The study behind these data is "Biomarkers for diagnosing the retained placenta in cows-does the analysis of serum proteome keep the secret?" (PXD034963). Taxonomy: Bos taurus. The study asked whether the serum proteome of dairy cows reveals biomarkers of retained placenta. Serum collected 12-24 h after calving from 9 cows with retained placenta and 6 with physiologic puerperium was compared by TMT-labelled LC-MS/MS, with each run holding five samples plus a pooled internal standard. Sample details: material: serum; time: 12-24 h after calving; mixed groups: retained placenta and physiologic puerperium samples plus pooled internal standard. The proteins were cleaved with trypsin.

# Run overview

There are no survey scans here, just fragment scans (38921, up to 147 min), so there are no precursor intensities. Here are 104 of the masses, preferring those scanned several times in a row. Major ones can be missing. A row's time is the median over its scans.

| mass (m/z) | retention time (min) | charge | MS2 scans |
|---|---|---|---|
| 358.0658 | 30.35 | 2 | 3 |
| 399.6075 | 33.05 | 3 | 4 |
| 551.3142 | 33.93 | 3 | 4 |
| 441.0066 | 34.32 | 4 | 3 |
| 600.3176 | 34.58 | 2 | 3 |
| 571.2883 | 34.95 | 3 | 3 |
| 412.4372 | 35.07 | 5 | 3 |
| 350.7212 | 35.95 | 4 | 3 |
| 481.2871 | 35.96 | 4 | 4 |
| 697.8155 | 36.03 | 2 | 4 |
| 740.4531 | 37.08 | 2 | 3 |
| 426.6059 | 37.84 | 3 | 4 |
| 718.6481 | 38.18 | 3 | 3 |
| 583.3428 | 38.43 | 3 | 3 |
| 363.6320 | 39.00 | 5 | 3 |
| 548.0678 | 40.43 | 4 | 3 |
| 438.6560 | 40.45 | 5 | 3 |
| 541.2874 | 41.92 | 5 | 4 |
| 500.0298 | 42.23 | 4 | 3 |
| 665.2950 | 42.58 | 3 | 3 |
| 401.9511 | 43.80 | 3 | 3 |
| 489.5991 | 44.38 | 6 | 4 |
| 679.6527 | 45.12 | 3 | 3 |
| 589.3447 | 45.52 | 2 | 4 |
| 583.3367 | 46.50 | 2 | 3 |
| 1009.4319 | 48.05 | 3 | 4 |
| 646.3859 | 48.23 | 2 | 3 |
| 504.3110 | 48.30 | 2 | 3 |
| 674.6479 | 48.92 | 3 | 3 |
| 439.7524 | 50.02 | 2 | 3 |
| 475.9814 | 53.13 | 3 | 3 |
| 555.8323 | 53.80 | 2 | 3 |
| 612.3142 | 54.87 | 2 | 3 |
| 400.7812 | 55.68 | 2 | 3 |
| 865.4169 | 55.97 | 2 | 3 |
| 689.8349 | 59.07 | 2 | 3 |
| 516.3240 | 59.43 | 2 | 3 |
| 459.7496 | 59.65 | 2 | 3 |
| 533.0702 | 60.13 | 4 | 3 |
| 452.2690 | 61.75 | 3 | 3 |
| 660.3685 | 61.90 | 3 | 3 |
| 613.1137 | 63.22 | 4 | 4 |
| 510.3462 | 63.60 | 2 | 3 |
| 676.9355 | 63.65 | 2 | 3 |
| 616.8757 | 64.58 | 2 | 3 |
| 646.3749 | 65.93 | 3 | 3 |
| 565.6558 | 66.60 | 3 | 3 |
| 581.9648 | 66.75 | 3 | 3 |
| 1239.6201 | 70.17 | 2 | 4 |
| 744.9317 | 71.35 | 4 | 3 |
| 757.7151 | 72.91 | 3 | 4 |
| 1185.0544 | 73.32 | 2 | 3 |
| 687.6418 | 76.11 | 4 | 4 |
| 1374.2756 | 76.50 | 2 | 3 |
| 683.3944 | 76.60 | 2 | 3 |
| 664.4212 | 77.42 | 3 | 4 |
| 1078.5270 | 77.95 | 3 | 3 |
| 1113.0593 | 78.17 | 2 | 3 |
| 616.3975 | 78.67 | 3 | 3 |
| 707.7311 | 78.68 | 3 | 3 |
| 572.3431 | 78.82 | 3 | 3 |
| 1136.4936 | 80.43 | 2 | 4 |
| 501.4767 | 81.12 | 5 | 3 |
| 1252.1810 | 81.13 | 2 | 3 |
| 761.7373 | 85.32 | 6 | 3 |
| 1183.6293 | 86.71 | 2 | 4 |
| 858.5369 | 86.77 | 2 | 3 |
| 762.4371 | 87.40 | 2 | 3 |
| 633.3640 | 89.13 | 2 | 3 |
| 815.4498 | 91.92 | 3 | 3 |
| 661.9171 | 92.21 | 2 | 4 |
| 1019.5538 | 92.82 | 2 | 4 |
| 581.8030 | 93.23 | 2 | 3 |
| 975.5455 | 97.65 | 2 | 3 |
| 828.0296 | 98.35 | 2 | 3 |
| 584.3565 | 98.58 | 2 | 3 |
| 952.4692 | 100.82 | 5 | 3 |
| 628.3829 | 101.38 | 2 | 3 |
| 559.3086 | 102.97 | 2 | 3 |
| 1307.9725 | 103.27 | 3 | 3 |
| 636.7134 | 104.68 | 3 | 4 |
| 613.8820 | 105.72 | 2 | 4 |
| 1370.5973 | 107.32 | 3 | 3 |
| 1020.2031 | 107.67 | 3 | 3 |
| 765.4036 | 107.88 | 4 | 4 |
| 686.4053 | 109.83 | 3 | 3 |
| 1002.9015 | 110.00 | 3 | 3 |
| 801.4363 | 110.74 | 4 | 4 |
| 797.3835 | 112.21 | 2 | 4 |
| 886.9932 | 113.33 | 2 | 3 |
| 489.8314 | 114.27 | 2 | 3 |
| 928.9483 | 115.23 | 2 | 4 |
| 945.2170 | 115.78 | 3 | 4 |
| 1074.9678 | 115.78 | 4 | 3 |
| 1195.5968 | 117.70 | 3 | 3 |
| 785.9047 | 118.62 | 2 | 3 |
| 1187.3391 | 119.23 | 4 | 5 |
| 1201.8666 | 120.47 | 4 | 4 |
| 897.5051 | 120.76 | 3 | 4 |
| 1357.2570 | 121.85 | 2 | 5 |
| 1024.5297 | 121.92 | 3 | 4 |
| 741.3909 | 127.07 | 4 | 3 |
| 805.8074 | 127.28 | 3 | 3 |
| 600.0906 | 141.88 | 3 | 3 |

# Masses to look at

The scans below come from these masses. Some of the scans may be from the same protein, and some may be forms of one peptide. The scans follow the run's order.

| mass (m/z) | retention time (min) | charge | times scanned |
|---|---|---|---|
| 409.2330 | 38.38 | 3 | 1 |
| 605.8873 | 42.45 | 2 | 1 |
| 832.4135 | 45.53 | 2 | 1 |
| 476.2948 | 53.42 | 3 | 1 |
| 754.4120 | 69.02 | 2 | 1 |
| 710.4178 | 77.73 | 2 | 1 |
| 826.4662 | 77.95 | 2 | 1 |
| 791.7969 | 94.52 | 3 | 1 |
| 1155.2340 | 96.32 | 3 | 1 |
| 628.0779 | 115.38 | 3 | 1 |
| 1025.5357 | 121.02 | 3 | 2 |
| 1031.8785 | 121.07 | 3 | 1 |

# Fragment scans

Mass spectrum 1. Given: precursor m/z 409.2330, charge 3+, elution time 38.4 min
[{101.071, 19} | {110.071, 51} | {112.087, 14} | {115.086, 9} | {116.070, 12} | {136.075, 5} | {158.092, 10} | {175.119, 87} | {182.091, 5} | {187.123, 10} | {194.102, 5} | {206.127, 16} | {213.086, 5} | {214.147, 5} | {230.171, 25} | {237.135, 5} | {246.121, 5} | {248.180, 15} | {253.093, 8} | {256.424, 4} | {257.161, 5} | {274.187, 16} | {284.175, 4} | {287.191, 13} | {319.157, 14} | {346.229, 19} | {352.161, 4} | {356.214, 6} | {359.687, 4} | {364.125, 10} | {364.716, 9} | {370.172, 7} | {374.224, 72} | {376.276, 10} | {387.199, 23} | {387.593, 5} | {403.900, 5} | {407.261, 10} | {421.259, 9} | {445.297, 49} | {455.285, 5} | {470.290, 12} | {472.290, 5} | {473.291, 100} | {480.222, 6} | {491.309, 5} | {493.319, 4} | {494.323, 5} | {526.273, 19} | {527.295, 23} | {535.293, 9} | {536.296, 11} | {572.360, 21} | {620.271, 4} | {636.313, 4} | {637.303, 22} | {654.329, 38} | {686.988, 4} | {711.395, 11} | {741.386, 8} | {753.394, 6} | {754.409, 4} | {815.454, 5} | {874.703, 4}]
Proposed sequence: [+229.1629]-GSVVQDHVR - 99%
Annotation: {"175.12": "y1+", "274.19": "y2+", "206.13": "y3++", "526.27": "y4+", "654.33": "y5+", "753.39": "y6+", "287.19": "b1+", "374.22": "b2+", "473.29": "b3+", "572.36": "b4+", "158.09": "y1-NH3+", "257.16": "y2-NH3+", "637.30": "y5-NH3+", "319.16": "y5-NH3++", "356.21": "b2-H2O+", "455.29": "b3-H2O+", "346.23": "a2+", "445.30": "a3+", "237.14": "int HV", "253.09": "int DH", "352.16": "int DHV", "480.22": "int VQDH", "101.07": "immonium Q", "110.07": "immonium H", "112.09": "immonium R-NH3", "230.17": "whole tag"}

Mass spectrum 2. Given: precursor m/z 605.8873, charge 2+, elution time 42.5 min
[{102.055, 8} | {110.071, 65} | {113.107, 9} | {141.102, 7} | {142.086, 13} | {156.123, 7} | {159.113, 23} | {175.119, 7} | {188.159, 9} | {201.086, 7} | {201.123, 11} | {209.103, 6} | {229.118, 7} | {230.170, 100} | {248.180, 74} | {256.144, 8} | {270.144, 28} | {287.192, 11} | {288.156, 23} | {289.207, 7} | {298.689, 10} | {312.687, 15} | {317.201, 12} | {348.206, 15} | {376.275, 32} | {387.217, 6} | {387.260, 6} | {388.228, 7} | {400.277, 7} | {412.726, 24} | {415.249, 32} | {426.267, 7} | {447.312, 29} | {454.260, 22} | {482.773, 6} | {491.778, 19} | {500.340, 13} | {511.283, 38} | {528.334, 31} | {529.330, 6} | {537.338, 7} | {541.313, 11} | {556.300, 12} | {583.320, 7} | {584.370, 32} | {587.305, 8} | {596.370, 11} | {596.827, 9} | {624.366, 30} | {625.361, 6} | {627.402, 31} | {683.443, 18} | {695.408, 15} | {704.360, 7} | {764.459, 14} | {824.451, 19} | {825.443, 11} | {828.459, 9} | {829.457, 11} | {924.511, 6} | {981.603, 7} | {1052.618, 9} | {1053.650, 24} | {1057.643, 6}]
Proposed sequence: [+229.1629]-GQIVHAK[+229.1629] - 99%
Annotation: {"376.28": "y1+", "447.31": "y2+", "584.37": "y3+", "683.44": "y4+", "287.19": "b1+", "415.25": "b2+", "528.33": "b3+", "627.40": "b4+", "764.46": "b5+", "500.34": "a3+", "110.07": "immonium H", "230.17": "whole tag"}

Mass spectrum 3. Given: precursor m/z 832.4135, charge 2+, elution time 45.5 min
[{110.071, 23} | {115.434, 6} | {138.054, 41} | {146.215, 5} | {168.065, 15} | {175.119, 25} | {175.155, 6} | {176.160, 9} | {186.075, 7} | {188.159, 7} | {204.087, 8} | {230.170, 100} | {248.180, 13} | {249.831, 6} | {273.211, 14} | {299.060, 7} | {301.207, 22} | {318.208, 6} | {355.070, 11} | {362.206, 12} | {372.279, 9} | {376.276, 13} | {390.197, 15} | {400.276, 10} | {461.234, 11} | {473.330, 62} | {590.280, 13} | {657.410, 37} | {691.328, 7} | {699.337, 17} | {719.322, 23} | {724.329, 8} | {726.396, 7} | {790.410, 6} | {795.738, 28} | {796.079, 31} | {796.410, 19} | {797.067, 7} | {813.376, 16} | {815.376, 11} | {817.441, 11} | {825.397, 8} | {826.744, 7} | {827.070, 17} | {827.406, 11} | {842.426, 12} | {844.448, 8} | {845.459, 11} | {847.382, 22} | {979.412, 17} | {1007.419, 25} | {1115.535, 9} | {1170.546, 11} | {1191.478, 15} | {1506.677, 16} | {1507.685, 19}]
Proposed sequence: [+229.1629]-C[+57.0215]AEEQC[+57.0215]PSPK[+229.1629] - 99%
Annotation: {"376.28": "y1+", "473.33": "y2+", "657.41": "y4+", "817.44": "y5+", "390.20": "b1+", "461.23": "b2+", "590.28": "b3+", "719.32": "b4+", "847.38": "b5+", "1007.42": "b6+", "1191.48": "b8+", "362.21": "a1+", "691.33": "a4+", "979.41": "a6+", "230.17": "whole tag"}

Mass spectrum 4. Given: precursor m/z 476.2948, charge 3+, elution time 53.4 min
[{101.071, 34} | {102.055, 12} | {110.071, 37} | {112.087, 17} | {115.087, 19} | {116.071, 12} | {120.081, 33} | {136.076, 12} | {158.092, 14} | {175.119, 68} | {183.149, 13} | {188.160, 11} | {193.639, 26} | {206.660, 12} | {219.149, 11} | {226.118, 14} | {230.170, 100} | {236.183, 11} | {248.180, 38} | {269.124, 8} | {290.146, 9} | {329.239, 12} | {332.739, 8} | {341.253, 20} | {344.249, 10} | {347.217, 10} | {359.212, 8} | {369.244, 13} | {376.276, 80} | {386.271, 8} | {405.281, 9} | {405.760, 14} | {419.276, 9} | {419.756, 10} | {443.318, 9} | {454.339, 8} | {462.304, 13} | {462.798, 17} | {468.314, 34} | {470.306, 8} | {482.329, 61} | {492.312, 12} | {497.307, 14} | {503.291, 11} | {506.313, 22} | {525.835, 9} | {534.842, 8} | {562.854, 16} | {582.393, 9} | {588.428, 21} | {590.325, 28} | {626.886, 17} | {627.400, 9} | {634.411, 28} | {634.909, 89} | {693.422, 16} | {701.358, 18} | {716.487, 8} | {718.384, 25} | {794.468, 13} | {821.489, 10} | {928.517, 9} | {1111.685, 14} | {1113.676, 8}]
Proposed sequence: [+229.1629]-RIPIQSSLQR - 99%
Annotation: {"175.12": "y1+", "503.29": "y4+", "590.33": "y5+", "718.38": "y6+", "928.52": "y8+", "386.27": "b1+", "193.64": "b1++", "419.28": "b5++", "462.80": "b6++", "506.31": "b7++", "562.85": "b8++", "626.89": "b9++", "158.09": "y1-NH3+", "701.36": "y6-NH3+", "482.33": "b2-NH3+", "497.31": "b7-H2O++", "101.07": "immonium Q", "112.09": "immonium R-NH3", "230.17": "whole tag"}

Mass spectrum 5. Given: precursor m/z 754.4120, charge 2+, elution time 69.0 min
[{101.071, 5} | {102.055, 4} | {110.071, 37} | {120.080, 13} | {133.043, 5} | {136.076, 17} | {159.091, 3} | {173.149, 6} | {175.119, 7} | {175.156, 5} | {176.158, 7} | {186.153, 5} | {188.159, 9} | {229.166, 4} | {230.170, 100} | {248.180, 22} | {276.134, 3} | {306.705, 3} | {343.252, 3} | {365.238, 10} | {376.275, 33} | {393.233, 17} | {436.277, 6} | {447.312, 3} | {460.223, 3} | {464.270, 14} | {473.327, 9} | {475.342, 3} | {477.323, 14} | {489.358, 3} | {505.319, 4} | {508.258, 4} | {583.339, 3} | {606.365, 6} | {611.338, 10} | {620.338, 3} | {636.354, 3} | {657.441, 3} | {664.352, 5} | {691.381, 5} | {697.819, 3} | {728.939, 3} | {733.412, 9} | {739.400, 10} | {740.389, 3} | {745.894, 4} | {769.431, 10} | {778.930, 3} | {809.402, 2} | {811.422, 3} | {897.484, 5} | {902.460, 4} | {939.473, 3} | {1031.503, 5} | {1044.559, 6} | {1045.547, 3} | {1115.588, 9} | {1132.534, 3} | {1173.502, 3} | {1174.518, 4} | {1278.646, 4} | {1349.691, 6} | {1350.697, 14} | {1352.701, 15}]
Proposed sequence: [+229.1629]-YAFQYETK[+229.1629] - 99%
Annotation: {"376.28": "y1+", "477.32": "y2+", "606.37": "y3+", "769.43": "y4+", "897.48": "y5+", "1044.56": "y6+", "1115.59": "y7+", "393.23": "b1+", "464.27": "b2+", "611.34": "b3+", "739.40": "b4+", "902.46": "b5+", "1031.50": "b6+", "365.24": "a1+", "436.28": "a2+", "583.34": "a3+", "745.89": "p-NH3++", "101.07": "immonium Q", "102.06": "immonium E", "120.08": "immonium F", "136.08": "immonium Y", "230.17": "whole tag"}

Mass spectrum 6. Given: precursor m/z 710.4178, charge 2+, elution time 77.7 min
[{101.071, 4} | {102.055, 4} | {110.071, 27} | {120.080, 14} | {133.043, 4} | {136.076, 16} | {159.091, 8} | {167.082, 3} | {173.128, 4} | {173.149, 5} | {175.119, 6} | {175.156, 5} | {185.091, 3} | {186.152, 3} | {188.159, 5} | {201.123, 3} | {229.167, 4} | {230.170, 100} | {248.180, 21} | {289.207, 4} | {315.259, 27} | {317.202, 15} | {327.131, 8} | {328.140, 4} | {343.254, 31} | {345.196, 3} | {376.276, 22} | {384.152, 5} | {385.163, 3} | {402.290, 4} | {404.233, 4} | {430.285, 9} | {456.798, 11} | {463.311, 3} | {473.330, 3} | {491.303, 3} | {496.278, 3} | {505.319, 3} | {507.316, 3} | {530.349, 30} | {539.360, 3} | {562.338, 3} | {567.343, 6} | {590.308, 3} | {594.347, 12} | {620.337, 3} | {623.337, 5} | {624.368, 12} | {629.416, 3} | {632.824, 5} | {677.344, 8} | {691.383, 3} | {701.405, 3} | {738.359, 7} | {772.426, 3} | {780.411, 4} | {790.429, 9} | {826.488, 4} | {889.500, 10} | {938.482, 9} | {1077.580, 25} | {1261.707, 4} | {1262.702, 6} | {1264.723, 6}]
Proposed sequence: [+229.1629]-IPSLADSMK[+229.1629] - 98%
Annotation: {"376.28": "y1+", "507.32": "y2+", "594.35": "y3+", "780.41": "y5+", "1077.58": "y8+", "343.25": "b1+", "826.49": "b6+", "315.26": "a1+", "701.41": "p-H2O++", "230.17": "whole tag"}
Probably mixed in: [+229.1629]-SSWSLVPGK[+229.1629], charge 2, m/z 709.92; its peaks: b2+ 404.23, y3+ 530.35, y4+ 629.42, b4+ 677.34, b5+ 790.43, b6+ 889.50

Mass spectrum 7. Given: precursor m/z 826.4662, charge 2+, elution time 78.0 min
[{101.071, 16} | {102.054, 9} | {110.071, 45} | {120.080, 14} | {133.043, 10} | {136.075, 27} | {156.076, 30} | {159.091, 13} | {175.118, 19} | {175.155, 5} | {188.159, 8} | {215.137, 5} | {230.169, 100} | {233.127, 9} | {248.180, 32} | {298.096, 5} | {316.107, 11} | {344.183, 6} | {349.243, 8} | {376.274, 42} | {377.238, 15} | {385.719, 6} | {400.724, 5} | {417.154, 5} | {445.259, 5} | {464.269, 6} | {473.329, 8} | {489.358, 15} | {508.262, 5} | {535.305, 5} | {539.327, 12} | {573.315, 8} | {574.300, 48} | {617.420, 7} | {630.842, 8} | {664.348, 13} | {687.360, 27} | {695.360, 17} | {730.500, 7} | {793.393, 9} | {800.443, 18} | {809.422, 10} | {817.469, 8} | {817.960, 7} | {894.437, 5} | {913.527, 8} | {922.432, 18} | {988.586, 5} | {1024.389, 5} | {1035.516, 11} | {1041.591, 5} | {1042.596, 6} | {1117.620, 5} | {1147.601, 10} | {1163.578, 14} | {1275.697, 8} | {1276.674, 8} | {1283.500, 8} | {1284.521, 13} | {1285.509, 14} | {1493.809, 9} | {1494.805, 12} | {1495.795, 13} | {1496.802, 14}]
Proposed sequence: [+229.1629]-FSAEEELQIK[+229.1629] - 99%
Annotation: {"376.27": "y1+", "489.36": "y2+", "617.42": "y3+", "730.50": "y4+", "988.59": "y6+", "1117.62": "y7+", "1275.70": "y9+", "377.24": "b1+", "464.27": "b2+", "535.31": "b3+", "664.35": "b4+", "793.39": "b5+", "922.43": "b6+", "1035.52": "b7+", "1163.58": "b8+", "349.24": "a1+", "894.44": "a6+", "817.47": "p-H2O++", "817.96": "p-NH3++", "101.07": "immonium Q", "102.05": "immonium E", "120.08": "immonium F", "230.17": "whole tag"}

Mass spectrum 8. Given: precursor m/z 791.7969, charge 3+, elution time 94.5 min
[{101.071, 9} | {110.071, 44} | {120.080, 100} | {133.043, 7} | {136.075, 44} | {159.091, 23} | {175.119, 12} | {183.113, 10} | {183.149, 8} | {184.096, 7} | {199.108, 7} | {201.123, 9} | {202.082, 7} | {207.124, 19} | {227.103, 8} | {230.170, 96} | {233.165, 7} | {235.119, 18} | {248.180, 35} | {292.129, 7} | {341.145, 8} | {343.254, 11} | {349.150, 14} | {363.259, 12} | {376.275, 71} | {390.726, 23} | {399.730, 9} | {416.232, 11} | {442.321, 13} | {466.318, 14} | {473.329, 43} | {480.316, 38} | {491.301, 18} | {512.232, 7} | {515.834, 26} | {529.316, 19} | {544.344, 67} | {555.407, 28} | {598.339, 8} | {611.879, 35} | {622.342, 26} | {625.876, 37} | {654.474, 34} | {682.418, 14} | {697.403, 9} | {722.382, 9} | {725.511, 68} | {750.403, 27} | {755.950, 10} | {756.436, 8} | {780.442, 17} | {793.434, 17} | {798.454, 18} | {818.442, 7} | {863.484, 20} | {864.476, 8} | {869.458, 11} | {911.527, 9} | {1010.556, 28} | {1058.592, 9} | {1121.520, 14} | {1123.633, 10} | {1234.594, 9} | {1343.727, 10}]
Proposed sequence: [+229.1629]-LVLVAPHAGYIFIQMDK[+229.1629] - 99%
Annotation: {"376.28": "y1+", "491.30": "y2+", "622.34": "y3+", "750.40": "y4+", "863.48": "y5+", "1010.56": "y6+", "1123.63": "y7+", "1343.73": "y9+", "343.25": "b1+", "442.32": "b2+", "555.41": "b3+", "654.47": "b4+", "725.51": "b5+", "480.32": "b7++", "515.83": "b8++", "544.34": "b9++", "625.88": "b10++", "682.42": "b11++", "755.95": "b12++", "207.12": "int PH-CO", "235.12": "int PH", "292.13": "int AGY", "101.07": "immonium Q", "110.07": "immonium H", "120.08": "immonium F", "136.08": "immonium Y", "230.17": "whole tag"}

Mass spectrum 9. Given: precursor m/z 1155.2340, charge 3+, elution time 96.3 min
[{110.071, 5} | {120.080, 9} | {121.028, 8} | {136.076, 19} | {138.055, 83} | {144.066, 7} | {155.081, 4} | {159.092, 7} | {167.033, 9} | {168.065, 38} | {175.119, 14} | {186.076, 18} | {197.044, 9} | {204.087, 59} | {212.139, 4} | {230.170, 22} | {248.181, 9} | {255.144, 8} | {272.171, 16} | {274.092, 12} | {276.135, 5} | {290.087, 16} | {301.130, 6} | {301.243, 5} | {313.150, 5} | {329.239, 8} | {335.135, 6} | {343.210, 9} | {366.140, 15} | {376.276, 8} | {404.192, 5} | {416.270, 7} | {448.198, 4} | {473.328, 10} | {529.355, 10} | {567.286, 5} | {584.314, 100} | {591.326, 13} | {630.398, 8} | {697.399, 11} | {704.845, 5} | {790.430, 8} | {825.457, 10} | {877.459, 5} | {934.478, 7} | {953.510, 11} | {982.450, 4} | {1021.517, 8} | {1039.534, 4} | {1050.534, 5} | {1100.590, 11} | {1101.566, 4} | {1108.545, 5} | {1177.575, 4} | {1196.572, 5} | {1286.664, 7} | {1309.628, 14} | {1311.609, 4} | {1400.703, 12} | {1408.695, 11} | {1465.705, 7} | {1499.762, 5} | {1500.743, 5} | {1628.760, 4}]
Proposed sequence: [+229.1629]-VSITC[+57.0215]SGTYSNVGTGNYVSWFQQIPGSAPR with an M+1 precursor - 35%; or [+229.1629]-VSITC[+57.0215]SGTYSN[+0.9840]VGTGNYVSWFQQIPGSAPR - 35%; or [+229.1629]-VSITC[+57.0215]SGTYSNVGTGN[+0.9840]YVSWFQQIPGSAPR - 30%
The 1 Da shift has two readings: isotope or deamidation.
Annotation (top candidate): {"175.12": "y1+", "272.17": "y2+", "343.21": "y3+", "584.31": "y6+", "697.40": "y7+", "825.46": "y8+", "953.51": "y9+", "1100.59": "y10+", "1286.66": "y11+", "329.24": "b1+", "416.27": "b2+", "529.36": "b3+", "630.40": "b4+", "790.43": "b5+", "877.46": "b6+", "934.48": "b7+", "255.14": "y2-NH3+", "567.29": "y6-NH3+", "301.24": "a1+", "313.15": "int PGSA", "335.14": "int GNY", "404.19": "int FQQ", "120.08": "immonium F", "136.08": "immonium Y", "159.09": "immonium W", "230.17": "whole tag"}

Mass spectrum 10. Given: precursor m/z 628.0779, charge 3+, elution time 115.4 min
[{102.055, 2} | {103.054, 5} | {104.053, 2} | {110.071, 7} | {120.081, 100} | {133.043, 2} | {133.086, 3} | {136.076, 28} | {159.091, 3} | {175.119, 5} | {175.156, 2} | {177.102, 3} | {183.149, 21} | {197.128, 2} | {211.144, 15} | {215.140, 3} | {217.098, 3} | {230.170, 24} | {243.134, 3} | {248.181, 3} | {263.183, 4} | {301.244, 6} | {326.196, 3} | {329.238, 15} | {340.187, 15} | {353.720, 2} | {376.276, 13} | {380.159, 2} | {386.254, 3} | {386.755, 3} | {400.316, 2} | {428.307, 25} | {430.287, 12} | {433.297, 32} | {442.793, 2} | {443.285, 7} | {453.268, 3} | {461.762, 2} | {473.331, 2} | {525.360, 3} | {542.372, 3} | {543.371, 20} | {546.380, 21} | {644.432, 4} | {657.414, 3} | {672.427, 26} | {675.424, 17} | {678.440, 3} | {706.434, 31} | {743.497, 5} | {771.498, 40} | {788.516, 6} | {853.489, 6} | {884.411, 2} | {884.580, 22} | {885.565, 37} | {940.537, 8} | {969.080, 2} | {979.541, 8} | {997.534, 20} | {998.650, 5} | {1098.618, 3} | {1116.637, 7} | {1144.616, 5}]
Proposed sequence: [+229.1629]-VVPFVLLPLEIGK[+229.1629] - 99%
Annotation: {"376.28": "y1+", "433.30": "y2+", "546.38": "y3+", "675.42": "y4+", "788.52": "y5+", "885.57": "y6+", "443.29": "y6++", "998.65": "y7+", "329.24": "b1+", "428.31": "b2+", "525.36": "b3+", "672.43": "b4+", "771.50": "b5+", "884.58": "b6+", "657.41": "y4-H2O+", "301.24": "a1+", "400.32": "a2+", "644.43": "a4+", "183.15": "int LP-CO", "197.13": "int VP", "211.14": "int LP", "215.14": "int LE-CO", "243.13": "int LE", "340.19": "int PLE", "453.27": "int LPLE", "102.06": "immonium E", "120.08": "immonium F", "230.17": "whole tag"}

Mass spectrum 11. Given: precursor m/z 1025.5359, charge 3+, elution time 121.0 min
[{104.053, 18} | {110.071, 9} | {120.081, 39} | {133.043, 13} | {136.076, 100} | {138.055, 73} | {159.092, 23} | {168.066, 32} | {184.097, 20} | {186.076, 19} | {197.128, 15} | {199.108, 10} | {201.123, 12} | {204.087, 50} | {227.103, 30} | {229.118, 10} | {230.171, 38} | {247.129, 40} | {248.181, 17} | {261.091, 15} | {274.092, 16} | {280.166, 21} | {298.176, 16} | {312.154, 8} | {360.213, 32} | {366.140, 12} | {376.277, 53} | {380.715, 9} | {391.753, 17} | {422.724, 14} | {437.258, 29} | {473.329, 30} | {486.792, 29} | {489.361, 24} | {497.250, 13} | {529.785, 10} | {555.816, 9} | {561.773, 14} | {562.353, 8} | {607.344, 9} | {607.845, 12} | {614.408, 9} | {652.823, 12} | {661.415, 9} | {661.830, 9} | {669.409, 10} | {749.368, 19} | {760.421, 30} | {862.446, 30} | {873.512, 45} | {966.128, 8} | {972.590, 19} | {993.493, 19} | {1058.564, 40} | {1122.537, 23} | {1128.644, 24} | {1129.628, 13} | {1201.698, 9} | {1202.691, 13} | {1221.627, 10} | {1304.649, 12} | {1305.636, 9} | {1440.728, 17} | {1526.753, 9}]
Proposed sequence: [+229.1629]-DATMTIMEISLLTGFYPNQDDLK[+229.1629] - 90%
Annotation: {"376.28": "y1+", "489.36": "y2+", "360.21": "y4++", "1058.56": "y7+", "529.79": "y7++", "1221.63": "y8+", "1526.75": "y11+", "749.37": "b5+", "862.45": "b6+", "993.49": "b7+", "1122.54": "b8+", "1304.65": "b10-H2O+", "104.05": "immonium M", "120.08": "immonium F", "136.08": "immonium Y", "230.17": "whole tag"}

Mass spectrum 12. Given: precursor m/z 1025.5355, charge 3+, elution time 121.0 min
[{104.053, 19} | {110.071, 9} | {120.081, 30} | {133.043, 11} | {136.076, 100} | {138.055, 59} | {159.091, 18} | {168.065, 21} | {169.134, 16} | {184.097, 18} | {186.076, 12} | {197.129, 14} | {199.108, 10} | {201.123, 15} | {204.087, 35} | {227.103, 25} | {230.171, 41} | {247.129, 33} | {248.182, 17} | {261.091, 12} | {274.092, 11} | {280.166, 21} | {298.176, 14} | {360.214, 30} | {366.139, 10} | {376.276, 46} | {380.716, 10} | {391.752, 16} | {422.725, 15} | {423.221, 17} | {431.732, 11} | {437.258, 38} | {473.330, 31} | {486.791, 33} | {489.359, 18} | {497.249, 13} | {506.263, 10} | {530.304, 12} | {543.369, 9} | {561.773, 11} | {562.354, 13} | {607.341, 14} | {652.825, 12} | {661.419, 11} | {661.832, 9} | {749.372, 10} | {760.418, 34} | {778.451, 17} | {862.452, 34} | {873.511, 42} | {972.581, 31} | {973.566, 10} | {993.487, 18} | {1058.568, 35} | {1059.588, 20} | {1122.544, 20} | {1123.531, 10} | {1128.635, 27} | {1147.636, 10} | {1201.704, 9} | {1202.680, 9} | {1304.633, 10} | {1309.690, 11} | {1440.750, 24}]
The same precursor as scan 11 and at about the same time. Shared peaks include scan 11's b5+, b6+, b7+, b8+, y1+, y2+, y4++ and y7+.
Proposed sequence: [+229.1629]-DATMTIMEISLLTGFYPNQDDLK[+229.1629] - 90%
Annotation: {"376.28": "y1+", "489.36": "y2+", "360.21": "y4++", "1058.57": "y7+", "749.37": "b5+", "862.45": "b6+", "993.49": "b7+", "1122.54": "b8+", "1304.63": "b10-H2O+", "104.05": "immonium M", "120.08": "immonium F", "136.08": "immonium Y", "230.17": "whole tag"}

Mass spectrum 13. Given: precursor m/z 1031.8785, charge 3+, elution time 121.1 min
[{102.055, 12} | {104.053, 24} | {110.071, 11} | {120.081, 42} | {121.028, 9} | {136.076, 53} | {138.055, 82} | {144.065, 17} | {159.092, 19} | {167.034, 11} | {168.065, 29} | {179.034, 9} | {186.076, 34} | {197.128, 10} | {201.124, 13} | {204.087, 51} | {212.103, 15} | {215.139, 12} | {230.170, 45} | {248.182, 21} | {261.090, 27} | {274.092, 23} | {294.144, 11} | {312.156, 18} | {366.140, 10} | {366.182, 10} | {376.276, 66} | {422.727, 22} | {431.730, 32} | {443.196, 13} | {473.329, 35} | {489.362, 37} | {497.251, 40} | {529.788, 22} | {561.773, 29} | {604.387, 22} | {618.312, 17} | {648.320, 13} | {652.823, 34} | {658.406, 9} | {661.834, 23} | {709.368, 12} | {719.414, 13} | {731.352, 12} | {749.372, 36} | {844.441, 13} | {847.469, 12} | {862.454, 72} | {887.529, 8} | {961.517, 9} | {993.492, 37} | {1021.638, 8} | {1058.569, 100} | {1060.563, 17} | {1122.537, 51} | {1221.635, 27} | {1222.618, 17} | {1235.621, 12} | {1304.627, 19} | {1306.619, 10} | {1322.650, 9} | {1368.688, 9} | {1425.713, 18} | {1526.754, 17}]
Proposed sequence: [+229.1629]-DATMTIMEISLLTGFYP[+15.9949]NQDDLK[+229.1629] with an M+3 precursor - 90%
Annotation: {"376.28": "y1+", "489.36": "y2+", "604.39": "y3+", "719.41": "y4+", "847.47": "y5+", "961.52": "y6+", "648.32": "b4+", "749.37": "b5+", "862.45": "b6+", "993.49": "b7+", "1122.54": "b8+", "1235.62": "b9+", "1322.65": "b10+", "731.35": "b5-H2O+", "844.44": "b6-H2O+", "1304.63": "b10-H2O+", "102.06": "immonium E", "104.05": "immonium M", "120.08": "immonium F", "136.08": "immonium Y", "230.17": "whole tag"}

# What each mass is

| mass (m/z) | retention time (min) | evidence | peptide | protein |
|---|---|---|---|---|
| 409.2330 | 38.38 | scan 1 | [+229.1629]-GSVVQDHVR | Complement C3 (E1B805) |
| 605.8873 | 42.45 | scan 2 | [+229.1629]-GQIVHAK[+229.1629] | Complement C3 (E1B805) |
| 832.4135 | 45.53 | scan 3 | [+229.1629]-C[+57.0215]AEEQC[+57.0215]PSPK[+229.1629] | Complement C3 (E1B805) |
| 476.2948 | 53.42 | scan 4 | [+229.1629]-RIPIQSSLQR | Complement C3 (E1B805) |
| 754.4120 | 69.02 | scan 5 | [+229.1629]-YAFQYETK[+229.1629] | Complement C3 (E1B805) |
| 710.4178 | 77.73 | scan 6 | [+229.1629]-IPSLADSMK[+229.1629] | Complement C3 (E1B805) |
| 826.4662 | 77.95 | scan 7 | [+229.1629]-FSAEEELQIK[+229.1629] | Complement C3 (E1B805) |
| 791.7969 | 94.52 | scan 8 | [+229.1629]-LVLVAPHAGYIFIQMDK[+229.1629] | Complement C3 (E1B805) |
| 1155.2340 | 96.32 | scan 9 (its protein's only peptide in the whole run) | [+229.1629]-VSITC[+57.0215]SGTYSNVGTGNYVSWFQQIPGSAPR with an M+1 precursor (uncertain) | Ig lamda chain variable region (A0A6B9SBK7) (rests on one peptide) |
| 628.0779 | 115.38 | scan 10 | [+229.1629]-VVPFVLLPLEIGK[+229.1629] | Complement C3 (E1B805) |
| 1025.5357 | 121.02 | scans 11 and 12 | [+229.1629]-DATMTIMEISLLTGFYPNQDDLK[+229.1629] | Complement C3 (E1B805) |
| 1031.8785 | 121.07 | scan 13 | [+229.1629]-DATMTIMEISLLTGFYP[+15.9949]NQDDLK[+229.1629] with an M+3 precursor | Complement C3 (E1B805) |

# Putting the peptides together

- Scans 1, 2, 3, 4, 5, 6, 7, 8, 10, 11, 12 and 13: 10 peptides of Complement C3 (LOC528040, E1B805). These scans cover residues 127-143, 285-294, 496-502, 897-909, 918-926, 1159-1167, 1326-1335, 1397-1419, 1428-1435 and 1512-1521 of its 1662 residues.